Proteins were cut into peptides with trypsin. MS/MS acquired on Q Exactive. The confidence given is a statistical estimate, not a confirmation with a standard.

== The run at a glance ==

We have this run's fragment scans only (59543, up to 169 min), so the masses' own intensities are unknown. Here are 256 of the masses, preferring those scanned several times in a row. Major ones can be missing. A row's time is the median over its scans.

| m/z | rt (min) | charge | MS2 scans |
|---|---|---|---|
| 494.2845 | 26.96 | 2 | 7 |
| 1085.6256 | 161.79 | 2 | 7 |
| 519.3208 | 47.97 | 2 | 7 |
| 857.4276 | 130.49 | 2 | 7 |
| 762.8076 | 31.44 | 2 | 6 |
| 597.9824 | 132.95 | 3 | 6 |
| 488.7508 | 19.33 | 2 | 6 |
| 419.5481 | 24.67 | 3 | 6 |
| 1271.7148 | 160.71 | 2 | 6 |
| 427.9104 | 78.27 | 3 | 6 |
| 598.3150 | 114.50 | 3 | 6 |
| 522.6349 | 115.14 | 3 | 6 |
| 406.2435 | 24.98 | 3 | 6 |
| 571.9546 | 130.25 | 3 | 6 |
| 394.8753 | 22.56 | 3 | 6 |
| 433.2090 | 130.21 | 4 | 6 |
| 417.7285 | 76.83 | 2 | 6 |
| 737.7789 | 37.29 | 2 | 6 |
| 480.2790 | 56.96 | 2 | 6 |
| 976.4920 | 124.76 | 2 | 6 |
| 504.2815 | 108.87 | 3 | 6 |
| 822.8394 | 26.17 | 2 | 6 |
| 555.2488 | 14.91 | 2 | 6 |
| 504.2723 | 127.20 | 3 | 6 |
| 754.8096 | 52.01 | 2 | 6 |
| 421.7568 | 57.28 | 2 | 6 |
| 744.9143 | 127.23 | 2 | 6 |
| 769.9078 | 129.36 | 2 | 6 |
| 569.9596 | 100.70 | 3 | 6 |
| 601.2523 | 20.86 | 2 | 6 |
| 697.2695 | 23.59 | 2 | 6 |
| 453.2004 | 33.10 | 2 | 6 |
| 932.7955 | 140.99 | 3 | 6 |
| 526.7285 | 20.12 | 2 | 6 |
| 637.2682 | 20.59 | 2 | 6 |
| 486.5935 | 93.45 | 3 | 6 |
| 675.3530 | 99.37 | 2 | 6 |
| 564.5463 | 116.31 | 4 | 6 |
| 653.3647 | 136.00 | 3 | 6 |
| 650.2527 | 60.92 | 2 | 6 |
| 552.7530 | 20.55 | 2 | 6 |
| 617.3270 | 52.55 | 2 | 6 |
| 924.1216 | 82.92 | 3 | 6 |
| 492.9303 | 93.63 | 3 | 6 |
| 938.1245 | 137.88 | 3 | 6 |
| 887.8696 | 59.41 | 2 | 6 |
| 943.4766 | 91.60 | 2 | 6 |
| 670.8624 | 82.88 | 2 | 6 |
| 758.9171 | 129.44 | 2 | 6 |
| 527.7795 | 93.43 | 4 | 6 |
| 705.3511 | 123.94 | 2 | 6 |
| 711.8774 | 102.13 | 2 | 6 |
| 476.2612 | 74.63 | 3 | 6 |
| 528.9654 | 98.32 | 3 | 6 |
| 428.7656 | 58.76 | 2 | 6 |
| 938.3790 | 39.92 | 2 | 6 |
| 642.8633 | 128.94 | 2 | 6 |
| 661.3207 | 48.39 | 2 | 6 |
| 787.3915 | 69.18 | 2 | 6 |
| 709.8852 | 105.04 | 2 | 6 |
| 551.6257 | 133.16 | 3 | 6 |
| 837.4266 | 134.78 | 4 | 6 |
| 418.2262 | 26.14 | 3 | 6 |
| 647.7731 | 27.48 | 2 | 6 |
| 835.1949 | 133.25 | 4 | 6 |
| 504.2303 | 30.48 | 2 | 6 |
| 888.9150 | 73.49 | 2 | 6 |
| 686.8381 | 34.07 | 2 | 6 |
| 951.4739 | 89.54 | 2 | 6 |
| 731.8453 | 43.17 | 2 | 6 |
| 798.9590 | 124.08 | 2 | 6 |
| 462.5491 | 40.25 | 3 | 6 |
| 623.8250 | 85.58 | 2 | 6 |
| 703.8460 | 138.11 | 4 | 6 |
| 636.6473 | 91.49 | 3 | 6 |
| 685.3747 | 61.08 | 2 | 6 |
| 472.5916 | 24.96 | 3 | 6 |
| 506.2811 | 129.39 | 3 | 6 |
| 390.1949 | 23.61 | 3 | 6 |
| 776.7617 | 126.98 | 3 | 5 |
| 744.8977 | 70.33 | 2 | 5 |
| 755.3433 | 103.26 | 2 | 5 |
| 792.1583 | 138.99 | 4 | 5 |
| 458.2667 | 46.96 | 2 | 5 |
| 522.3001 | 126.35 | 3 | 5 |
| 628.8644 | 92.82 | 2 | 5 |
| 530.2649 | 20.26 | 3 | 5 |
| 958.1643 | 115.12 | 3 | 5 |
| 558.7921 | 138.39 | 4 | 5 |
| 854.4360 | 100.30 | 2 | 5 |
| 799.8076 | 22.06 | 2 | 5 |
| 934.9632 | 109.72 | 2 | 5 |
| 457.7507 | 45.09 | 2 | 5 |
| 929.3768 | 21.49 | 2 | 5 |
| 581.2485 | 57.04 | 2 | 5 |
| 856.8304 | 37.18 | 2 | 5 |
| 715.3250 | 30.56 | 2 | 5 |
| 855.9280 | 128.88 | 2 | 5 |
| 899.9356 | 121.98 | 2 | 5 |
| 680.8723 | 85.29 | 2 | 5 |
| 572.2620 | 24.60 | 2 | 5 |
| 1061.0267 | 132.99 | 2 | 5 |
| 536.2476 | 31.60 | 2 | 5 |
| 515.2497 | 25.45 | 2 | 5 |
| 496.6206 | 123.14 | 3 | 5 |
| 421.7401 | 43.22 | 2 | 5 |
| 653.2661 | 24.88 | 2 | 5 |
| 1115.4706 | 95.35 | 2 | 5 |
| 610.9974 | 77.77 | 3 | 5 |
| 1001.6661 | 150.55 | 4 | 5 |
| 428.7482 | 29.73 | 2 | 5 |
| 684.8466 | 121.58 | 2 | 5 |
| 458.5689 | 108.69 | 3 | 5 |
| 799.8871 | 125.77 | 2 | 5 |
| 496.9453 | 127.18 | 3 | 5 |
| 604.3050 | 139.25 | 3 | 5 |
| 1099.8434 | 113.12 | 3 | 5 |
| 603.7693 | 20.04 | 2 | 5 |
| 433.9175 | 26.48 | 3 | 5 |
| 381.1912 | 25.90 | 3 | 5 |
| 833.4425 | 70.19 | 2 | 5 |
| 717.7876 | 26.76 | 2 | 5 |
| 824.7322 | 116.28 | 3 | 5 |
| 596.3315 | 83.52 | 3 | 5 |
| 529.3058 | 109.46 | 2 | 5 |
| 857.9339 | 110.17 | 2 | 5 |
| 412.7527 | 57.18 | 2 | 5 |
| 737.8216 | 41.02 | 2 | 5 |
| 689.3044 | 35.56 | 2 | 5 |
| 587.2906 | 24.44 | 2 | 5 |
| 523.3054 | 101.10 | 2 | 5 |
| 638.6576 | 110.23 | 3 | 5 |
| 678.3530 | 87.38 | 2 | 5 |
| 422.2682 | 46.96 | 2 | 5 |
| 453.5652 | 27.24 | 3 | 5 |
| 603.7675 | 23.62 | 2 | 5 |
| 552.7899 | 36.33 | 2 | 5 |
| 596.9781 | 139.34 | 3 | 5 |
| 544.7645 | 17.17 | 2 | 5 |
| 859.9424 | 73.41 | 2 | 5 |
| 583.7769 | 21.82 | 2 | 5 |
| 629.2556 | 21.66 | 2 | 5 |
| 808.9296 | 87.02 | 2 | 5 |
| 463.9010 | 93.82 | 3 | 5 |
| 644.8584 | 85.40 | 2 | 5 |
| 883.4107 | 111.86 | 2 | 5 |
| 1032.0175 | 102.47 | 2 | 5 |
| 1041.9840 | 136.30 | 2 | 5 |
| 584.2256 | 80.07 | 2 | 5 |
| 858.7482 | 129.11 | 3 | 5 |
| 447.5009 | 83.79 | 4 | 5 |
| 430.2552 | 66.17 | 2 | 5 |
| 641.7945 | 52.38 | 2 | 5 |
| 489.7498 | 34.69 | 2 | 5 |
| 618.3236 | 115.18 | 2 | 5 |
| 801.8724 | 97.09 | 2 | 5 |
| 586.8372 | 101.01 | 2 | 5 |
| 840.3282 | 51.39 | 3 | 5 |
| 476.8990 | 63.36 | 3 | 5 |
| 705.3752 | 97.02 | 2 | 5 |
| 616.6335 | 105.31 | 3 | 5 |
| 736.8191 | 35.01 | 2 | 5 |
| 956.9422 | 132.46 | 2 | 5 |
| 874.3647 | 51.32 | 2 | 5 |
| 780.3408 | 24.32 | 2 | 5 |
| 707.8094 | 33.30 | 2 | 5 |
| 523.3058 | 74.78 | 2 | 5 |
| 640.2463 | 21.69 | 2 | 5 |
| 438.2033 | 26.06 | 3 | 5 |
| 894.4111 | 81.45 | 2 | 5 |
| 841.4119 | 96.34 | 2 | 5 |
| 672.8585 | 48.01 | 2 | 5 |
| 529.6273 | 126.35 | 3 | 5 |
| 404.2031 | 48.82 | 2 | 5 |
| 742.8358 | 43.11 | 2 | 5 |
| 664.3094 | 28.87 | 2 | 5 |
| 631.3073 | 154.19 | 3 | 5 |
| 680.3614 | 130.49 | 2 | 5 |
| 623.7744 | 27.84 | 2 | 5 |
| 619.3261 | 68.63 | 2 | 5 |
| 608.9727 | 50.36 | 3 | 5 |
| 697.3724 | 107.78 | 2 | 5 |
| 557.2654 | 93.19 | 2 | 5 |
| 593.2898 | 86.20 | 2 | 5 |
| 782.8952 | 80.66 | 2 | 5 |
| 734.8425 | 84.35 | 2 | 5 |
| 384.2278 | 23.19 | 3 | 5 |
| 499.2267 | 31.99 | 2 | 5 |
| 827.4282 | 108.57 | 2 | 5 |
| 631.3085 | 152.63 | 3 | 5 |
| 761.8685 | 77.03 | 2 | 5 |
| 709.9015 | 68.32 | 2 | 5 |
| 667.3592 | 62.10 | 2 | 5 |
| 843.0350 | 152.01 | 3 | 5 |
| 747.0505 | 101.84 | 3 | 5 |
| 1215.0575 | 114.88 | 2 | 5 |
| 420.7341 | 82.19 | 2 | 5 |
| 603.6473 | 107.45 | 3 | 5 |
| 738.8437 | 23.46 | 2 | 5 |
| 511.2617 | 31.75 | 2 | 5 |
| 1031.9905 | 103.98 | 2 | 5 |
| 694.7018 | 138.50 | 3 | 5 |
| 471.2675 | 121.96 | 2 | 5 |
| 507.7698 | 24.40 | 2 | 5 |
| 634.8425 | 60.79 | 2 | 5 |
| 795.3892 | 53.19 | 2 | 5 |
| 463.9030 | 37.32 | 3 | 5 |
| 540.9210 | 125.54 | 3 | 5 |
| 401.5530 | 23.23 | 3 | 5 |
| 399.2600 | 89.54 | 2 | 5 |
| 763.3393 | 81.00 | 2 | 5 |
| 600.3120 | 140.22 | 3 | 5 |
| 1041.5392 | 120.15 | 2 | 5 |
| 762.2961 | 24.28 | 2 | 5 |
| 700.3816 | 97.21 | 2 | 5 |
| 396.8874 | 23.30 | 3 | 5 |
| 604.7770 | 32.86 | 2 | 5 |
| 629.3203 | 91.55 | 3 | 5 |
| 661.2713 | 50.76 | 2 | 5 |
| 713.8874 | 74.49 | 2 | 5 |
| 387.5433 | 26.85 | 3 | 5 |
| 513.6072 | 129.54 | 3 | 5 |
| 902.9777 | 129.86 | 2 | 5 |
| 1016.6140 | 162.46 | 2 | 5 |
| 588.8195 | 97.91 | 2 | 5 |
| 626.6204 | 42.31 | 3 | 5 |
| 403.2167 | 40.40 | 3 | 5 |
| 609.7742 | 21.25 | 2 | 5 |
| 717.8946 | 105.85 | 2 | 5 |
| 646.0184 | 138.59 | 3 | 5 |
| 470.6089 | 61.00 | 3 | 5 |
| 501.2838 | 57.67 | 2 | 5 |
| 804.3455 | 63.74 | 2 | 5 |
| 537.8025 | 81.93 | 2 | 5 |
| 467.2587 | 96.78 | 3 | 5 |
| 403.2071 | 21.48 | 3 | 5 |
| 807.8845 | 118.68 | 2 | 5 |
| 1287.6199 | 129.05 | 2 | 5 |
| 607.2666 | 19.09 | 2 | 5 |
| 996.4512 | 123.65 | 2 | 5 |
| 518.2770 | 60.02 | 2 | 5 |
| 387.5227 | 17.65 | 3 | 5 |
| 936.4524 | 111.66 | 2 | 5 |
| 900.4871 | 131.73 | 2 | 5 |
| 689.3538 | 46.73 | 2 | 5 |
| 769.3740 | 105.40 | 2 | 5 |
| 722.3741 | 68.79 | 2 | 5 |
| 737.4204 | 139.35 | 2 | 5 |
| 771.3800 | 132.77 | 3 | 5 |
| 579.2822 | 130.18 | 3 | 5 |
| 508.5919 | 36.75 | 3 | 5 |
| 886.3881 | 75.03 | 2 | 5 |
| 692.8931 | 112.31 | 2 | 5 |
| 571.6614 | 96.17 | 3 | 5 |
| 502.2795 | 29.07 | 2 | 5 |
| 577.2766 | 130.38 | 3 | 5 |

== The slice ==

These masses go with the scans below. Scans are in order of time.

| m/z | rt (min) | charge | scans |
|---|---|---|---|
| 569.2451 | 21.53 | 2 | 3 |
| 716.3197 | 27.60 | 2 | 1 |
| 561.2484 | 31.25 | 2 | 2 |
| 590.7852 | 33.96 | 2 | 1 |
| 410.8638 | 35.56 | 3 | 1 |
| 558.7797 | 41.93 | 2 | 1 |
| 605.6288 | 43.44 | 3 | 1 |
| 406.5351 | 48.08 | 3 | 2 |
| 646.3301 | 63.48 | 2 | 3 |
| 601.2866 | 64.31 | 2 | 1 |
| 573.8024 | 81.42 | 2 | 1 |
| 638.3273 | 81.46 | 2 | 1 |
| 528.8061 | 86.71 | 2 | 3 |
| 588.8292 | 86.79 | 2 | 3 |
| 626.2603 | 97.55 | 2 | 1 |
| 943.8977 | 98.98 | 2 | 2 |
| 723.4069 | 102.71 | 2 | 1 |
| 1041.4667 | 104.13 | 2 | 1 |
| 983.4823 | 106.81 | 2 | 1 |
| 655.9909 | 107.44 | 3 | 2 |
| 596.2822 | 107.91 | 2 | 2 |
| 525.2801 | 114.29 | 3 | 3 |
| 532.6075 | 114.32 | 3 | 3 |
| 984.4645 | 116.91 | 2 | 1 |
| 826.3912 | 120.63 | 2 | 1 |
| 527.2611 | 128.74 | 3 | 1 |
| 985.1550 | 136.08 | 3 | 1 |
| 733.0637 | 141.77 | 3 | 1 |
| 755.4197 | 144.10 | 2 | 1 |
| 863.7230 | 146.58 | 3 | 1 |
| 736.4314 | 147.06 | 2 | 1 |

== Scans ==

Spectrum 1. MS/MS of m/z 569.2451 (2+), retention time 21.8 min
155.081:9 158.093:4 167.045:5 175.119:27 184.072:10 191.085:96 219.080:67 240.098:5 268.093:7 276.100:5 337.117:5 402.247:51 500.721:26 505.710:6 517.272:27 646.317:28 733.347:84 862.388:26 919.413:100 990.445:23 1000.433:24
Potential peptides:
1. M[Oxidation]AGESEDNLR (high)
Assigned peaks:
155.081: b2-CH4SO
158.093: y1-NH3
175.119: y1
191.085: a2
219.080: b2
276.100: b3
402.247: y3
517.272: y4
646.317: y5
733.347: y6
862.388: y7
919.413: y8
990.445: y9

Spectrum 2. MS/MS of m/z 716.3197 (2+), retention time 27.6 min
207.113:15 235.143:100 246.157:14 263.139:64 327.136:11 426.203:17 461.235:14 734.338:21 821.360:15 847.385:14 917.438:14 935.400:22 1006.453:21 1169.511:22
Potential peptides:
1. VYYANSGSEANEK (high)
Assigned peaks:
235.143: a2
263.139: b2
327.136: int(YY)
426.203: b3
461.235: y4
734.338: y7
821.360: y8
935.400: y9
1006.453: y10
1169.511: y11

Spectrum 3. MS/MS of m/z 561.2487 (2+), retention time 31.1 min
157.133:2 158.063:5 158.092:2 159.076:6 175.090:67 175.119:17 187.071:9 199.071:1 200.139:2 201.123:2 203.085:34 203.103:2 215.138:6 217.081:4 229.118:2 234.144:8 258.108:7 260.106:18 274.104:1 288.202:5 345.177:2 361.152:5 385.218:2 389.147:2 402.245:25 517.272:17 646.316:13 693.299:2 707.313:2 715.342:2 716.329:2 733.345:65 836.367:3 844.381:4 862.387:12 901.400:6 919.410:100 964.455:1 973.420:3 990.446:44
Against scan 1, the neutral mass is about 15.99 Da lighter. The peaks in common include that scan's y1, y3, y4, y5, y6, y7, y8 and y9. Shifted by that mass: that scan's b2 to 203.085, b3 to 260.106.
Potential peptides:
1. MAGESEDNLR (high)
Assigned peaks:
158.092: y1-NH3
159.076: int(GE-CO)
175.090: a2
175.119: y1
187.071: int(GE)
199.071: int(ES-H2O)
203.085: b2
217.081: int(ES)
258.108: int(AGE)
260.106: b3
274.104: int(GES)
288.202: y2
361.152: a4
385.218: y3-NH3
389.147: b4
402.245: y3
517.272: y4
646.316: y5
715.342: y6-H2O
733.345: y6
844.381: y7-H2O
862.387: y7
901.400: y8-H2O
919.410: y8
973.420: y9-NH3
990.446: y9

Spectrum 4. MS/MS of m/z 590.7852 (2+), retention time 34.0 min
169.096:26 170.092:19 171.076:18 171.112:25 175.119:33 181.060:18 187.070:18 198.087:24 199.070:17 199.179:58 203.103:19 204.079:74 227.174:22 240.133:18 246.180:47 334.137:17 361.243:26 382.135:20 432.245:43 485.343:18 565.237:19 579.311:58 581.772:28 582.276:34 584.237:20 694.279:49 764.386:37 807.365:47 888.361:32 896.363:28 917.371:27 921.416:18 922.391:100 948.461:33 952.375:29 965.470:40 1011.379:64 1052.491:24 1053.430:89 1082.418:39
Potential peptides:
1. QSGGSGQFGEVK (high)
Assigned peaks:
198.087: b2-H2O
199.070: b2-NH3
246.180: y2
334.137: int(FGE)
432.245: y4
579.311: y5
581.772: p-H2O^2
582.276: p-NH3^2
584.237: b7-H2O
764.386: y7
917.371: b10-H2O
948.461: y10-NH3
965.470: y10
1052.491: y11

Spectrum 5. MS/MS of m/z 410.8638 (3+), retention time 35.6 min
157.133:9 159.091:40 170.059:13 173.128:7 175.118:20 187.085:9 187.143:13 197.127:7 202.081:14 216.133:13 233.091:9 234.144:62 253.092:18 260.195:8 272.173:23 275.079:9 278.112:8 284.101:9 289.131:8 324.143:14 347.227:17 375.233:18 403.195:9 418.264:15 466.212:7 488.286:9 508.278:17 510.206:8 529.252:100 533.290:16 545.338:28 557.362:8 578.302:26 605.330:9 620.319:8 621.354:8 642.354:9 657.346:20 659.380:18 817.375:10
Potential peptides:
1. IWNC[Carbamidomethyl]KPC[Carbamidomethyl]PR (fairly high)
Assigned peaks:
159.091: Imm-W
175.118: y1
272.173: y2
466.212: y7^2
529.252: y4
657.346: y5
817.375: y6

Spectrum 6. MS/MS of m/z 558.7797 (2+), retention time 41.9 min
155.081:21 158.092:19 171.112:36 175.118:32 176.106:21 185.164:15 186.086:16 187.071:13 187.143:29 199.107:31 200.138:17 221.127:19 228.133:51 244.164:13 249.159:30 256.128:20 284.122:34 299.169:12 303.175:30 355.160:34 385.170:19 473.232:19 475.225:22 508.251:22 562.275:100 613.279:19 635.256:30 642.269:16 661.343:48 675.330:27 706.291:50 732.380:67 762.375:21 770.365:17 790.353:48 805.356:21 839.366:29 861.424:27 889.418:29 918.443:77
Potential peptides:
1. TPGEAVGGIC[Carbamidomethyl]R (fairly high)
Assigned peaks:
155.081: int(PG)
158.092: y1-NH3
171.112: a2
175.118: y1
187.071: int(GE)
199.107: b2
228.133: a3
256.128: b3
284.122: int(PGE)
355.160: int(PGEA)
385.170: b4
508.251: y10^2
562.275: y5
661.343: y6
732.380: y7
861.424: y8
918.443: y9

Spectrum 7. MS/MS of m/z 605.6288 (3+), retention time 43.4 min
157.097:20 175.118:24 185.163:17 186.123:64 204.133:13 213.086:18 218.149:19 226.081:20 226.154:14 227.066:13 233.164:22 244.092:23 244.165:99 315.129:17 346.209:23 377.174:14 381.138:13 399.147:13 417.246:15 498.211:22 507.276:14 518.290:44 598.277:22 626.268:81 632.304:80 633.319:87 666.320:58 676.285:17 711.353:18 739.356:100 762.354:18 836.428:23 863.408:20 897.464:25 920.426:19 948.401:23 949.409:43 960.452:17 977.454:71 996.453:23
Potential peptides:
1. TMGHAGAIVGGSE[Methyl]DTAQAK (medium)
2. TMGHAGAIVGGSED[Methyl]TAQAK (very low)
Assigned peaks (top candidate):
218.149: y2
346.209: y3
417.246: y4
498.211: b5
518.290: y5
598.277: a7
626.268: b7
633.319: y6
711.353: a8
739.356: b8
863.408: y8
920.426: y9
977.454: y10

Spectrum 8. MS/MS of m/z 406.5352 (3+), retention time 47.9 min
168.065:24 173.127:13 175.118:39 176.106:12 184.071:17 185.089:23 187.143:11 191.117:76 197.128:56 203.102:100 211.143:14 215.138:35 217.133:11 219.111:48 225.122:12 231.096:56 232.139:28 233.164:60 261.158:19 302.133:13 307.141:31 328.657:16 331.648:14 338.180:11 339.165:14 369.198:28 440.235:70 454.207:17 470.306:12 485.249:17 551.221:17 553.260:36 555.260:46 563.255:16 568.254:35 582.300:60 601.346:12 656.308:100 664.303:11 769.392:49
Potential peptides:
1. TEAFLTDAHGR (high)
Assigned peaks:
175.118: y1
187.143: int(LT-CO)
191.117: int(AF-CO)
197.128: int(LT-H2O)
203.102: a2
215.138: int(LT)
219.111: int(AF)
231.096: b2
232.139: y2
233.164: int(FL-CO)
261.158: int(FL)
302.133: b3
328.657: y6^2
369.198: y3
440.235: y4
485.249: y9-H2O^2
555.260: y5
656.308: y6
769.392: y7

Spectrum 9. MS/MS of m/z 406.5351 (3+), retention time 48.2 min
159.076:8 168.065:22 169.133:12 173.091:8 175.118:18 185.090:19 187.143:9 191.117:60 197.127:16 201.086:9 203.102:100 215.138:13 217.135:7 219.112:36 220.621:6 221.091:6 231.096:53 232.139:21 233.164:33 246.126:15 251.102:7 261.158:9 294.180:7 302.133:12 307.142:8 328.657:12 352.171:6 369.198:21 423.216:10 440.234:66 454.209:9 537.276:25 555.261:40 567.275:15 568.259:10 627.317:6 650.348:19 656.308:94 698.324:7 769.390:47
Same precursor as scan 8 and at about the same time. Recurring here: that scan's y1, y2, y3, y4, y5, y6, y6^2 and y7.
Potential peptides:
1. TEAFLTDAHGR (high)
Assigned peaks:
173.091: int(EA-CO)
175.118: y1
187.143: int(LT-CO)
191.117: int(AF-CO)
197.127: int(LT-H2O)
201.086: int(EA)
203.102: a2
215.138: int(LT)
219.112: int(AF)
220.621: y4^2
231.096: b2
232.139: y2
233.164: int(FL-CO)
261.158: int(FL)
302.133: b3
328.657: y6^2
352.171: y3-NH3
369.198: y3
440.234: y4
555.261: y5
656.308: y6
769.390: y7

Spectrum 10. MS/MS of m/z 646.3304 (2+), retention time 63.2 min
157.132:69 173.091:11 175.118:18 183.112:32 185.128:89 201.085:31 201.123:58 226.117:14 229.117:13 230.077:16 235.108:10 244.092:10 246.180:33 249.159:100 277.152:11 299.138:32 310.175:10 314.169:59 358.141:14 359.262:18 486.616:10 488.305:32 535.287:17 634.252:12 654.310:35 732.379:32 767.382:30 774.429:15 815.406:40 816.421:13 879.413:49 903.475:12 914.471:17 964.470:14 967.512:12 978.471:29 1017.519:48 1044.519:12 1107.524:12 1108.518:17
Potential peptides:
1. LAEVM[Oxidation]DEEIVK (fairly high)
Assigned peaks:
157.132: a2
185.128: b2
246.180: y2
314.169: b3
359.262: y3
488.305: y4
732.379: y6
815.406: y7-CH4SO
879.413: y7
978.471: y8
1107.524: y9
1108.518: y9 iso1

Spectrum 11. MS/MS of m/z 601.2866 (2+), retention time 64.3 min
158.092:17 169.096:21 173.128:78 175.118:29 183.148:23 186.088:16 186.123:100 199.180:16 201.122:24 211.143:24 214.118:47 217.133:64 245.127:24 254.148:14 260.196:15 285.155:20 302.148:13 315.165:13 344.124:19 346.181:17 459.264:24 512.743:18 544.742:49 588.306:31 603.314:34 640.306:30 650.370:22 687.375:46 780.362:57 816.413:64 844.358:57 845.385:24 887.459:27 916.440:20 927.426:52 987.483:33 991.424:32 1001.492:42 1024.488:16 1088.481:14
Potential peptides:
1. IPFGM[Oxidation]GTYGSR (high)
Assigned peaks:
158.092: y1-NH3
175.118: y1
183.148: a2
211.143: b2
302.148: int(PFG)
512.743: y10-CH4SO^2
544.742: y10^2
640.306: y6
780.362: y8-CH4SO
844.358: y8
927.426: y9-CH4SO
991.424: y9
1088.481: y10

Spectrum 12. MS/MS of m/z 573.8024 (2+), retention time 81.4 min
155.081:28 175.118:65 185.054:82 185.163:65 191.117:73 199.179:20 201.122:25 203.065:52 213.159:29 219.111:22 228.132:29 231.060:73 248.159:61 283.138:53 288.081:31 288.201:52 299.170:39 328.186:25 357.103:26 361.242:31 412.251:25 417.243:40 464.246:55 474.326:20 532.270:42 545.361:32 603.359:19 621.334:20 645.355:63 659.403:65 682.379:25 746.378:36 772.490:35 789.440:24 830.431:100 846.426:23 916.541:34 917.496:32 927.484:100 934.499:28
Potential peptides:
1. DDGSLNALITK (high)
Assigned peaks:
203.065: a2
231.060: b2
248.159: y2
288.081: b3
299.170: int(LNA)
357.103: b4-H2O
361.242: y3
412.251: int(LNAL)
474.326: y4
545.361: y5
659.403: y6
772.490: y7
916.541: y9

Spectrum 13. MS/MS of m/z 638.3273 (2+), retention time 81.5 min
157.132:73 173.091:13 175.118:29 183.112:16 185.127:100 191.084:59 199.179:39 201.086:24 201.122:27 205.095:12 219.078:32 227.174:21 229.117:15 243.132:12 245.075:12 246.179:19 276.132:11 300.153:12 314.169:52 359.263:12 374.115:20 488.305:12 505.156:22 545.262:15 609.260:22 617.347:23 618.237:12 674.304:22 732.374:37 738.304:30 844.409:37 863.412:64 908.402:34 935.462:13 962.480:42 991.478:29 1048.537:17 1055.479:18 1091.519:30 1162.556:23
Compared with scan 10, the neutral mass is about 16.01 Da lighter. Recurring here: that scan's b2, b3, y2, y3, y4 and y6. Moved by the same mass: scan 10's y7 to 863.412, y8 to 962.480, y9 to 1091.519.
Potential peptides:
1. LAEVMDEEIVK (high)
Assigned peaks:
157.132: a2
173.091: int(AE-CO)
185.127: b2
201.086: int(AE)
201.122: int(EV-CO)
229.117: int(EV)
243.132: int(EI)
245.075: int(DE)
246.179: y2
300.153: int(AEV)
314.169: b3
359.263: y3
374.115: int(DEE)
488.305: y4
505.156: int(MDEE)
617.347: y5
732.374: y6
863.412: y7
962.480: y8
1091.519: y9
1162.556: y10

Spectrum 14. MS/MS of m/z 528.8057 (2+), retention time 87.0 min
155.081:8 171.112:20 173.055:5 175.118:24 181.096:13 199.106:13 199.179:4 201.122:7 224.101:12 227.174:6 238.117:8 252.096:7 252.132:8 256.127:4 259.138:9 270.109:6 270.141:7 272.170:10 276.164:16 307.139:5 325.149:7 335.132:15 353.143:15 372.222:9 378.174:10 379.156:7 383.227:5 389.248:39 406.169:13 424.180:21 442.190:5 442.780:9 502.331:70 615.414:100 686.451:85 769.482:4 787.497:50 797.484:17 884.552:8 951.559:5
Potential peptides:
1. DGPTALILTR (medium)
2. DGPTAIILTR (very low)
Assigned peaks (top candidate):
155.081: int(GP)
171.112: int(PT-CO)
173.055: b2
175.118: y1
181.096: int(PT-H2O)
199.106: int(PT)
199.179: int(LI-CO)
227.174: int(LI)
238.117: int(GPT-H2O)
252.096: b3-H2O
252.132: int(PTA-H2O)
256.127: int(GPT)
259.138: y2-NH3
270.109: b3
270.141: int(PTA)
276.164: y2
353.143: b4-H2O
372.222: y3-NH3
383.227: int(PTAL)
389.248: y3
424.180: b5-H2O
442.190: b5
442.780: y8^2
502.331: y4
615.414: y5
686.451: y6
769.482: y7-H2O
787.497: y7
884.552: y8

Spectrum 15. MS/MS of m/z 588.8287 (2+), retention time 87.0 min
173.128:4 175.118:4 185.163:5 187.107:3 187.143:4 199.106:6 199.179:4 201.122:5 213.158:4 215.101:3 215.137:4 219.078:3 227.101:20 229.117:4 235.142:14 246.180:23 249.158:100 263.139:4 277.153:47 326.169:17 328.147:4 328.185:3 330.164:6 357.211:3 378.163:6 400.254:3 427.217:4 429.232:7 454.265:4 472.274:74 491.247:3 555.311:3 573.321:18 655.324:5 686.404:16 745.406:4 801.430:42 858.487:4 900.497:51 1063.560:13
Potential peptides:
1. IYVDITPEVK (high)
Assigned peaks:
187.107: int(VD-CO)
187.143: int(IT-CO)
199.106: int(TP)
201.122: int(DI-CO)
215.101: int(VD)
215.137: int(IT)
227.101: int(PE)
229.117: int(DI)
235.142: int(YV-CO)
246.180: y2
249.158: a2
263.139: int(YV)
277.153: b2
326.169: int(PEV)
328.147: int(TPE)
328.185: int(VDI)
330.164: int(DIT)
357.211: y3-H2O
378.163: int(YVD)
427.217: int(DITP)
429.232: int(VDIT)
454.265: y4-H2O
472.274: y4
491.247: b4
555.311: y5-H2O
573.321: y5
686.404: y6
801.430: y7
900.497: y8
1063.560: y9

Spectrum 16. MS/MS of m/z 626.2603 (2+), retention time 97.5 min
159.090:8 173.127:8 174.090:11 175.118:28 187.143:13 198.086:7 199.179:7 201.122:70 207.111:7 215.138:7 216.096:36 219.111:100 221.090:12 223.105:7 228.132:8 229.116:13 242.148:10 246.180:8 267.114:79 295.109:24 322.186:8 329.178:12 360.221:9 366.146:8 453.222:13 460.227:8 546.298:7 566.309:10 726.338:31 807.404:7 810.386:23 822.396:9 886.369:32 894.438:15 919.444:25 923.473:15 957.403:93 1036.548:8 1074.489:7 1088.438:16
Potential peptides:
1. YMAC[Carbamidomethyl]C[Carbamidomethyl]LMFR (high)
Assigned peaks:
175.118: y1
267.114: a2
295.109: b2
322.186: y2
366.146: b3
453.222: y3
566.309: y4
726.338: y5
886.369: y6
957.403: y7
1088.438: y8

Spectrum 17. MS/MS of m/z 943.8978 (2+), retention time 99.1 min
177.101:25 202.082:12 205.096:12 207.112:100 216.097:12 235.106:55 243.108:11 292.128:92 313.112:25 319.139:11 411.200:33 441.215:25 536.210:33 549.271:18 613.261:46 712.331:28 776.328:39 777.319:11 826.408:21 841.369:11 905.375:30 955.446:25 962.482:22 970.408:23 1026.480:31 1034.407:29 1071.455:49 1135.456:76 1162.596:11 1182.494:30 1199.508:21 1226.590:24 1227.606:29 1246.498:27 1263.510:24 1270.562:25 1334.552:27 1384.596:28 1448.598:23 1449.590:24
Potential peptides:
1. SFGFNAQTEEYGDM[Oxidation]FK (high)
Assigned peaks:
177.101: int(FG-CO)
205.096: int(FG)
207.112: a2
235.106: b2
292.128: b3
319.139: int(GFN)
441.215: y3
536.210: b5-NH3
613.261: y5
712.331: y6-CH4SO
776.328: y6
841.369: y7-CH4SO
970.408: y8-CH4SO
1034.407: y8
1071.455: y9-CH4SO
1135.456: y9
1199.508: y10-CH4SO
1246.498: y10-NH3
1263.510: y10
1334.552: y11
1384.596: y12-CH4SO
1448.598: y12
1449.590: y12 iso1

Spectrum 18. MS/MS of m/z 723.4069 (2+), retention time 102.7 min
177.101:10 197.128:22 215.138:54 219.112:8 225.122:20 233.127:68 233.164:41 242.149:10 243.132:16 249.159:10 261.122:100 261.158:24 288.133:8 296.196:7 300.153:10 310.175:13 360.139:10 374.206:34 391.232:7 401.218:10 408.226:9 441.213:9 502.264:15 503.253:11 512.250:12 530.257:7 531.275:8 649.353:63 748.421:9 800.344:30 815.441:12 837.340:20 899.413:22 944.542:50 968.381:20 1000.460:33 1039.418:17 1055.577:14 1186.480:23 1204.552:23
Potential peptides:
1. PYIQPVVPYIEK (fairly high)
Assigned peaks:
233.127: a2
261.122: b2
296.196: int(PVV)
374.206: b3
502.264: b4
649.353: y5
748.421: y6
944.542: y8
1055.577: y9-NH3

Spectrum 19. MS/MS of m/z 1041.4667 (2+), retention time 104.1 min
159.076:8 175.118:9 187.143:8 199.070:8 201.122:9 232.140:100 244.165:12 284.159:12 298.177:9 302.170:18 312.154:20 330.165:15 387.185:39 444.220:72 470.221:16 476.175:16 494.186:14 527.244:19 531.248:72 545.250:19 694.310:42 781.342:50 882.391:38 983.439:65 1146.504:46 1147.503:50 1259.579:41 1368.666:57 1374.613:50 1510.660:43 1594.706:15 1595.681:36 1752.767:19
Potential peptides:
1. [Acetyl]-SSIGTGYDLYTTSYSPDGR (high)
Assigned peaks:
159.076: int(GT)
175.118: y1
199.070: b2-H2O
201.122: int(SI)
232.140: y2
302.170: a3
312.154: b3-H2O
330.165: b3
387.185: b4
444.220: y4
470.221: b5-H2O
527.244: b6-H2O
531.248: y5
545.250: b6
694.310: y6
781.342: y7
882.391: y8
983.439: y9
1146.504: y10
1147.503: y10 iso1
1259.579: y11
1374.613: y12
1594.706: y14
1752.767: y16

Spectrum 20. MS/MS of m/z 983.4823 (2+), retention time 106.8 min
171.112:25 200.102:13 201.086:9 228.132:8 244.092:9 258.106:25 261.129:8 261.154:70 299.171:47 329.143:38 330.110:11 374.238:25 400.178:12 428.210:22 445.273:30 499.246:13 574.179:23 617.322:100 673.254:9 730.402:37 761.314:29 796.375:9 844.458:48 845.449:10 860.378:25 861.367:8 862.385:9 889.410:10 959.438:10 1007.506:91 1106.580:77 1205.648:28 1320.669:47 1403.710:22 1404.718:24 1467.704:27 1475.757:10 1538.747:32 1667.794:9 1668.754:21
Potential peptides: not identified

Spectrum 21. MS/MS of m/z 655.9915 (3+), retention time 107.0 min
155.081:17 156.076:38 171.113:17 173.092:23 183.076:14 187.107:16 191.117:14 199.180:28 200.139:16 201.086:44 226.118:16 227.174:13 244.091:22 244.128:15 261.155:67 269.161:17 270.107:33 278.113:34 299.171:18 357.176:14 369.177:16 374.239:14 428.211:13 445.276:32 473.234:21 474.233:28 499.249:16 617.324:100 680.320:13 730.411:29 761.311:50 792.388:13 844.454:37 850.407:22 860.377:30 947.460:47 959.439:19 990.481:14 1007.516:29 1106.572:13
Potential peptides: not identified

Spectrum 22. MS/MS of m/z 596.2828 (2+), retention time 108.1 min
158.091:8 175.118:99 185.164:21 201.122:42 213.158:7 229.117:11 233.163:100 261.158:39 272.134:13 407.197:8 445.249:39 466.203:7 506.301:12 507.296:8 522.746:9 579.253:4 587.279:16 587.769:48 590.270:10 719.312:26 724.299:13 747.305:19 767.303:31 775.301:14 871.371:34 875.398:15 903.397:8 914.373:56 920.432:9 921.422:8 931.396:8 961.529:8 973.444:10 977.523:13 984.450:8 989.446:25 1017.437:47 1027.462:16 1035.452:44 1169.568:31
Potential peptides:
1. FLFGMEGVNR plus a sodium ion in place of a proton (+21.982 Da), site not determined (fairly high)
Assigned peaks:
158.091: y1-NH3
175.118: y1
233.163: a2
261.158: b2
272.134: y2-NH3
445.249: y4
466.203: y8^2
522.746: y9^2
579.253: y5-NH3
587.279: p-H2O^2
587.769: p-NH3^2
719.312: a6
747.305: b6
767.303: y7-NH3
875.398: a8
903.397: b8
914.373: y8-NH3
931.396: y8
989.446: a9
1017.437: b9
1027.462: y9-NH3

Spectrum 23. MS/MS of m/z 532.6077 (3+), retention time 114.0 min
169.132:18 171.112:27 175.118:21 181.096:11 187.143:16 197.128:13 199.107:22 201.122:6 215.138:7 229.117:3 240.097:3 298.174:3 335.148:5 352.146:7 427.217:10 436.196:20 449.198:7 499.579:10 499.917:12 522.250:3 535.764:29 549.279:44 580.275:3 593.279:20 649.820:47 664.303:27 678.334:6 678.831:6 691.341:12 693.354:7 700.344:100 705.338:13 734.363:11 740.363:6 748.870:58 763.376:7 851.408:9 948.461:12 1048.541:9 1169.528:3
Potential peptides:
1. VPTIDVSVVDLTC[Carbamidomethyl]R + a sodium ion in place of a proton (+21.982 Da) (site open) (fairly high)
Assigned peaks:
169.132: a2
171.112: int(PT-CO)
175.118: y1
181.096: int(PT-H2O)
187.143: int(TI-CO)
197.128: b2
199.107: int(PT)
201.122: int(DL-CO)
215.138: int(TI)
229.117: int(DL)
298.174: b3
335.148: y2
352.146: int(TID[Cation:Na])
436.196: y3
449.198: int(PTID[Cation:Na])
499.579: y13^3
499.917: y13^3 iso1
549.279: y4
593.279: y10^2
649.820: y11^2
664.303: y5
691.341: y12-H2O^2
700.344: y12^2
734.363: b7
740.363: y13-NH3^2
748.870: y13^2
763.376: y6
1048.541: y9

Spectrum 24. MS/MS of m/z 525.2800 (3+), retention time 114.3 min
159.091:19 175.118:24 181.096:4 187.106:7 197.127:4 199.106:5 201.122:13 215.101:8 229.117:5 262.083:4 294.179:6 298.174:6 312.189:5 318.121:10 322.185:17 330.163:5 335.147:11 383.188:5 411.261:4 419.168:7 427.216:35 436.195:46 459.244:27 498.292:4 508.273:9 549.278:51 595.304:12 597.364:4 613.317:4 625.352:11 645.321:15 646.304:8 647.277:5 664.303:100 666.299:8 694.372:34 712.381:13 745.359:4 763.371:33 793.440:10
Relative to scan 23, the neutral mass is about 21.98 Da lighter. The peaks in common include scan 23's b2, b3, y1, y2, y3, y4, y5 and y6. Shifted by that mass: that scan's b7 to 712.381.
Potential peptides:
1. VPTIDVSVVDLTC[Carbamidomethyl]R (high)
Assigned peaks:
175.118: y1
181.096: int(PT-H2O)
187.106: int(VS)
197.127: b2
199.106: int(PT)
201.122: int(ID-CO)
215.101: int(DV)
229.117: int(ID)
262.083: int(TC[Carbamidomethyl])
294.179: int(PTI-H2O)
298.174: b3
312.189: int(PTI)
318.121: y2-NH3
330.163: int(TID)
335.147: y2
411.261: b4
419.168: y3-NH3
427.216: int(PTID)
436.195: y3
508.273: b5-H2O
549.278: y4
613.317: int(PTIDVS)
625.352: b6
647.277: y5-NH3
664.303: y5
694.372: b7-H2O
712.381: b7
745.359: y6-H2O
763.371: y6
793.440: b8-H2O

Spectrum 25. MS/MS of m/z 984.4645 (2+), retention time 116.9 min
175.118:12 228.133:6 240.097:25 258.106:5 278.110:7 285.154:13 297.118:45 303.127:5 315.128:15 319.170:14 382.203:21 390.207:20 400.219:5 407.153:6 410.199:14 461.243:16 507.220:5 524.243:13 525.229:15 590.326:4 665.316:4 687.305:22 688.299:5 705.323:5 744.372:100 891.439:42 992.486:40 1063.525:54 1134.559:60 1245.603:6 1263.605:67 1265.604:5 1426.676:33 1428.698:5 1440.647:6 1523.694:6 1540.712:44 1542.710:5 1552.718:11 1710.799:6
Potential peptides:
1. EQGISFETANFPWAASGR (high)
Assigned peaks:
175.118: y1
240.097: b2-H2O
258.106: b2
297.118: b3-H2O
315.128: b3
319.170: y3
390.207: y4
410.199: b4-H2O
461.243: y5
744.372: y7
891.439: y8
1540.712: y14
1710.799: y16

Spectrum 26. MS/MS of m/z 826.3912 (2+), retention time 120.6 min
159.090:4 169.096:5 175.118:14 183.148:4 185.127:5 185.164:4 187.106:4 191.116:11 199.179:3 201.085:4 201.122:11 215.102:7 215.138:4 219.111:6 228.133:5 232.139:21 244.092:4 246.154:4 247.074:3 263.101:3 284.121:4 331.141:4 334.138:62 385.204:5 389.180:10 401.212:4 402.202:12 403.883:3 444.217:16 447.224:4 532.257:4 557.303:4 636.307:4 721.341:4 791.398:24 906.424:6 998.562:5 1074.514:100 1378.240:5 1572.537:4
Potential peptides:
1. AFDMLPADAYLPDGR (high)
Assigned peaks:
169.096: int(PA)
175.118: y1
191.116: a2
219.111: b2
232.139: y2
247.074: int(DM)
263.101: int(FD)
284.121: int(PAD)
334.138: b3
444.217: y4
557.303: y5
791.398: y7
906.424: y8
1074.514: y10

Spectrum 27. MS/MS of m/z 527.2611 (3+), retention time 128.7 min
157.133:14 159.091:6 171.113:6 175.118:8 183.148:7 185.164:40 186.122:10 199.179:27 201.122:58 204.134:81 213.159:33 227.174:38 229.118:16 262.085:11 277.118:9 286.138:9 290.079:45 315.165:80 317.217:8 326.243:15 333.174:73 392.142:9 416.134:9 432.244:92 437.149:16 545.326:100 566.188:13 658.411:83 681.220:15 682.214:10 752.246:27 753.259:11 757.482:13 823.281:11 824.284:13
Potential peptides:
1. C[Carbamidomethyl]EFEDAAVLLVEGK (high)
Assigned peaks:
171.113: int(AV)
185.164: int(VL-CO)
186.122: y2-H2O
199.179: int(LL-CO)
201.122: int(VE-CO)
204.134: y2
213.159: int(VL)
227.174: int(LL)
229.118: int(VE)
262.085: a2
277.118: int(EF)
286.138: int(VEG)
290.079: b2
315.165: y3-H2O
326.243: int(VLL)
333.174: y3
392.142: int(FED)
432.244: y4
437.149: b3
545.326: y5
566.188: b4
658.411: y6
681.220: b5
752.246: b6
757.482: y7
823.281: b7

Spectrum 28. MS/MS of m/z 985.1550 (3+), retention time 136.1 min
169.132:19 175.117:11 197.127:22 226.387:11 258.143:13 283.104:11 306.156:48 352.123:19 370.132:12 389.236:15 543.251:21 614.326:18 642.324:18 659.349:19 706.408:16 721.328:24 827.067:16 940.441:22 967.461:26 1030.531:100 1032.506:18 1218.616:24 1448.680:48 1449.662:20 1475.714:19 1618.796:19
Potential peptides:
1. VFNAAGVPVMEGYGLTETSPVISVNDMR (fairly high)
Assigned peaks:
169.132: int(VP-CO)
175.117: y1
197.127: int(VP)
306.156: y2
543.251: b6-NH3
642.324: b7-NH3
659.349: b7
721.328: y6
1030.531: y9
1218.616: y11
1448.680: y13
1618.796: y15

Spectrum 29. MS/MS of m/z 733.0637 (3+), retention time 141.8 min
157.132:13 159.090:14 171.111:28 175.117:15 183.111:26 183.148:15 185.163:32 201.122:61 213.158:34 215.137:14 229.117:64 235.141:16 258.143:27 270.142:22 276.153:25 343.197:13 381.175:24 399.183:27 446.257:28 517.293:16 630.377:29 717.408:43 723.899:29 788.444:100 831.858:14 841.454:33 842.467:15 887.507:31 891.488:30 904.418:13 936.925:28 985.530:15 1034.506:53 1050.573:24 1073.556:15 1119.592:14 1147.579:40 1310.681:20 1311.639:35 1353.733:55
Potential peptides: none found

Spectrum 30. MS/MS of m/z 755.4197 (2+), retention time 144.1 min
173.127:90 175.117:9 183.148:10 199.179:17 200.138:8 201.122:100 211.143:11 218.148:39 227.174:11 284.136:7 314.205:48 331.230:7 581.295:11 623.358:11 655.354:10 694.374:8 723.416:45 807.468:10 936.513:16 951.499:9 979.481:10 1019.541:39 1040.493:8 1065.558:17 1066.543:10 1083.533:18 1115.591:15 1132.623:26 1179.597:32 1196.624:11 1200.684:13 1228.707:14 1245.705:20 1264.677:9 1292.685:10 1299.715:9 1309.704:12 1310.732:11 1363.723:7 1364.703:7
Potential peptides: not identified

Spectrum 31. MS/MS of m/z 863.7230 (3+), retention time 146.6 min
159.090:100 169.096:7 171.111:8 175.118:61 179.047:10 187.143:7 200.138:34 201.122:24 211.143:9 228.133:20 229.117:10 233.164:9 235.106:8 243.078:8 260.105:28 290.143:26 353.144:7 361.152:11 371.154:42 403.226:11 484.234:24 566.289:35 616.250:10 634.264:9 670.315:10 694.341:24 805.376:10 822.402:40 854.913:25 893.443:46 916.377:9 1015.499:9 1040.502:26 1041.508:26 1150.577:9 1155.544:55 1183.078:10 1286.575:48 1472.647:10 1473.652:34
Potential peptides:
1. MQTSWPASDIWMDFAQQYIDR (high)
Assigned peaks:
159.090: Imm-W
169.096: int(PA)
175.118: y1
201.122: int(DI-CO)
229.117: int(DI)
243.078: b2-NH3
260.105: b2
290.143: y2
361.152: b3
371.154: int(PASD)
403.226: y3
484.234: int(PASDI)
566.289: y4
616.250: b5-H2O
634.264: b5
670.315: int(PASDIW)
694.341: y5
805.376: y6-NH3
822.402: y6
893.443: y7
1040.502: y8
1041.508: y8 iso1
1155.544: y9
1286.575: y10
1472.647: y11

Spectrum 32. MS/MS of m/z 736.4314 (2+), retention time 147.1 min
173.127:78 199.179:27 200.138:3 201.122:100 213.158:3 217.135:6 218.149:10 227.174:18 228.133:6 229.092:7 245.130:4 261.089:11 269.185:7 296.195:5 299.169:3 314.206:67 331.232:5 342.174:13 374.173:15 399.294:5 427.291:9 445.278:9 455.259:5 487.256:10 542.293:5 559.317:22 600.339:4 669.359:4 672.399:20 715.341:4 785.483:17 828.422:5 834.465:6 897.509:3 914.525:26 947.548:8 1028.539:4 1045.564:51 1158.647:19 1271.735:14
Potential peptides:
1. TVLIMELINNIAK (high)
Assigned peaks:
173.127: a2
199.179: int(LI-CO)
200.138: y2-H2O
201.122: b2
213.158: int(VL)
217.135: int(IM-CO)
218.149: y2
227.174: int(LI)
228.133: int(IN)
229.092: int(NN)
245.130: int(IM)
261.089: int(ME)
296.195: b3-H2O
299.169: int(NIA)
314.206: b3
331.232: y3
342.174: int(INN)
374.173: int(IME)
399.294: a4
427.291: b4
445.278: y4
455.259: int(LINN)
487.256: int(LIME)
542.293: y5-NH3
559.317: y5
669.359: b6-H2O
672.399: y6
785.483: y7
914.525: y8
1028.539: y9-NH3
1045.564: y9
1158.647: y10
1271.735: y11

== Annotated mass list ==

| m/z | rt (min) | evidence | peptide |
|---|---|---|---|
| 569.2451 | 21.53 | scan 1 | M[Oxidation]AGESEDNLR |
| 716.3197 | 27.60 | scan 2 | VYYANSGSEANEK |
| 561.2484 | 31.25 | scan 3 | MAGESEDNLR |
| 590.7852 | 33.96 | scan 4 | QSGGSGQFGEVK |
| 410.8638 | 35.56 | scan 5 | IWNC[Carbamidomethyl]KPC[Carbamidomethyl]PR |
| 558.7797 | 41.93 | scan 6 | TPGEAVGGIC[Carbamidomethyl]R |
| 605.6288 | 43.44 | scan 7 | TMGHAGAIVGGSE[Methyl]DTAQAK (uncertain) |
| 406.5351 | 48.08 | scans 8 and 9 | TEAFLTDAHGR |
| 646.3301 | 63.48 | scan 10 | LAEVM[Oxidation]DEEIVK |
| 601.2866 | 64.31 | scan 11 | IPFGM[Oxidation]GTYGSR |
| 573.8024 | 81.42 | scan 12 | DDGSLNALITK |
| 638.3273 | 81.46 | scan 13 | LAEVMDEEIVK |
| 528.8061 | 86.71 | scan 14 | DGPTALILTR (I or L uncertain) |
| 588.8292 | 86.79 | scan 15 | IYVDITPEVK |
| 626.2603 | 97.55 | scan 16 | YMAC[Carbamidomethyl]C[Carbamidomethyl]LMFR |
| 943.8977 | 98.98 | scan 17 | SFGFNAQTEEYGDM[Oxidation]FK |
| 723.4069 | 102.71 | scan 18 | PYIQPVVPYIEK |
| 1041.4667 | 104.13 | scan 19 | [Acetyl]-SSIGTGYDLYTTSYSPDGR |
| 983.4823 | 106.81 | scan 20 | unknown |
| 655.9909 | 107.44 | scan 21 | unknown |
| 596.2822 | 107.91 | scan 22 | FLFGMEGVNR, carrying a sodium ion in place of a proton (+21.982 Da) at an undetermined site |
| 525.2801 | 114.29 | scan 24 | VPTIDVSVVDLTC[Carbamidomethyl]R |
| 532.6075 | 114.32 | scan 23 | VPTIDVSVVDLTC[Carbamidomethyl]R plus a sodium ion in place of a proton (+21.982 Da), site not determined |
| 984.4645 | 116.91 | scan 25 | EQGISFETANFPWAASGR |
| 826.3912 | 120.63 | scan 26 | AFDMLPADAYLPDGR |
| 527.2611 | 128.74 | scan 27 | C[Carbamidomethyl]EFEDAAVLLVEGK |
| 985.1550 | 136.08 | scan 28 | VFNAAGVPVMEGYGLTETSPVISVNDMR |
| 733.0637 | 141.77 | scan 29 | unknown |
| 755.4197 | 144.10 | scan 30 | unknown |
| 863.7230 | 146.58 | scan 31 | MQTSWPASDIWMDFAQQYIDR |
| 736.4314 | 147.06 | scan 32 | TVLIMELINNIAK |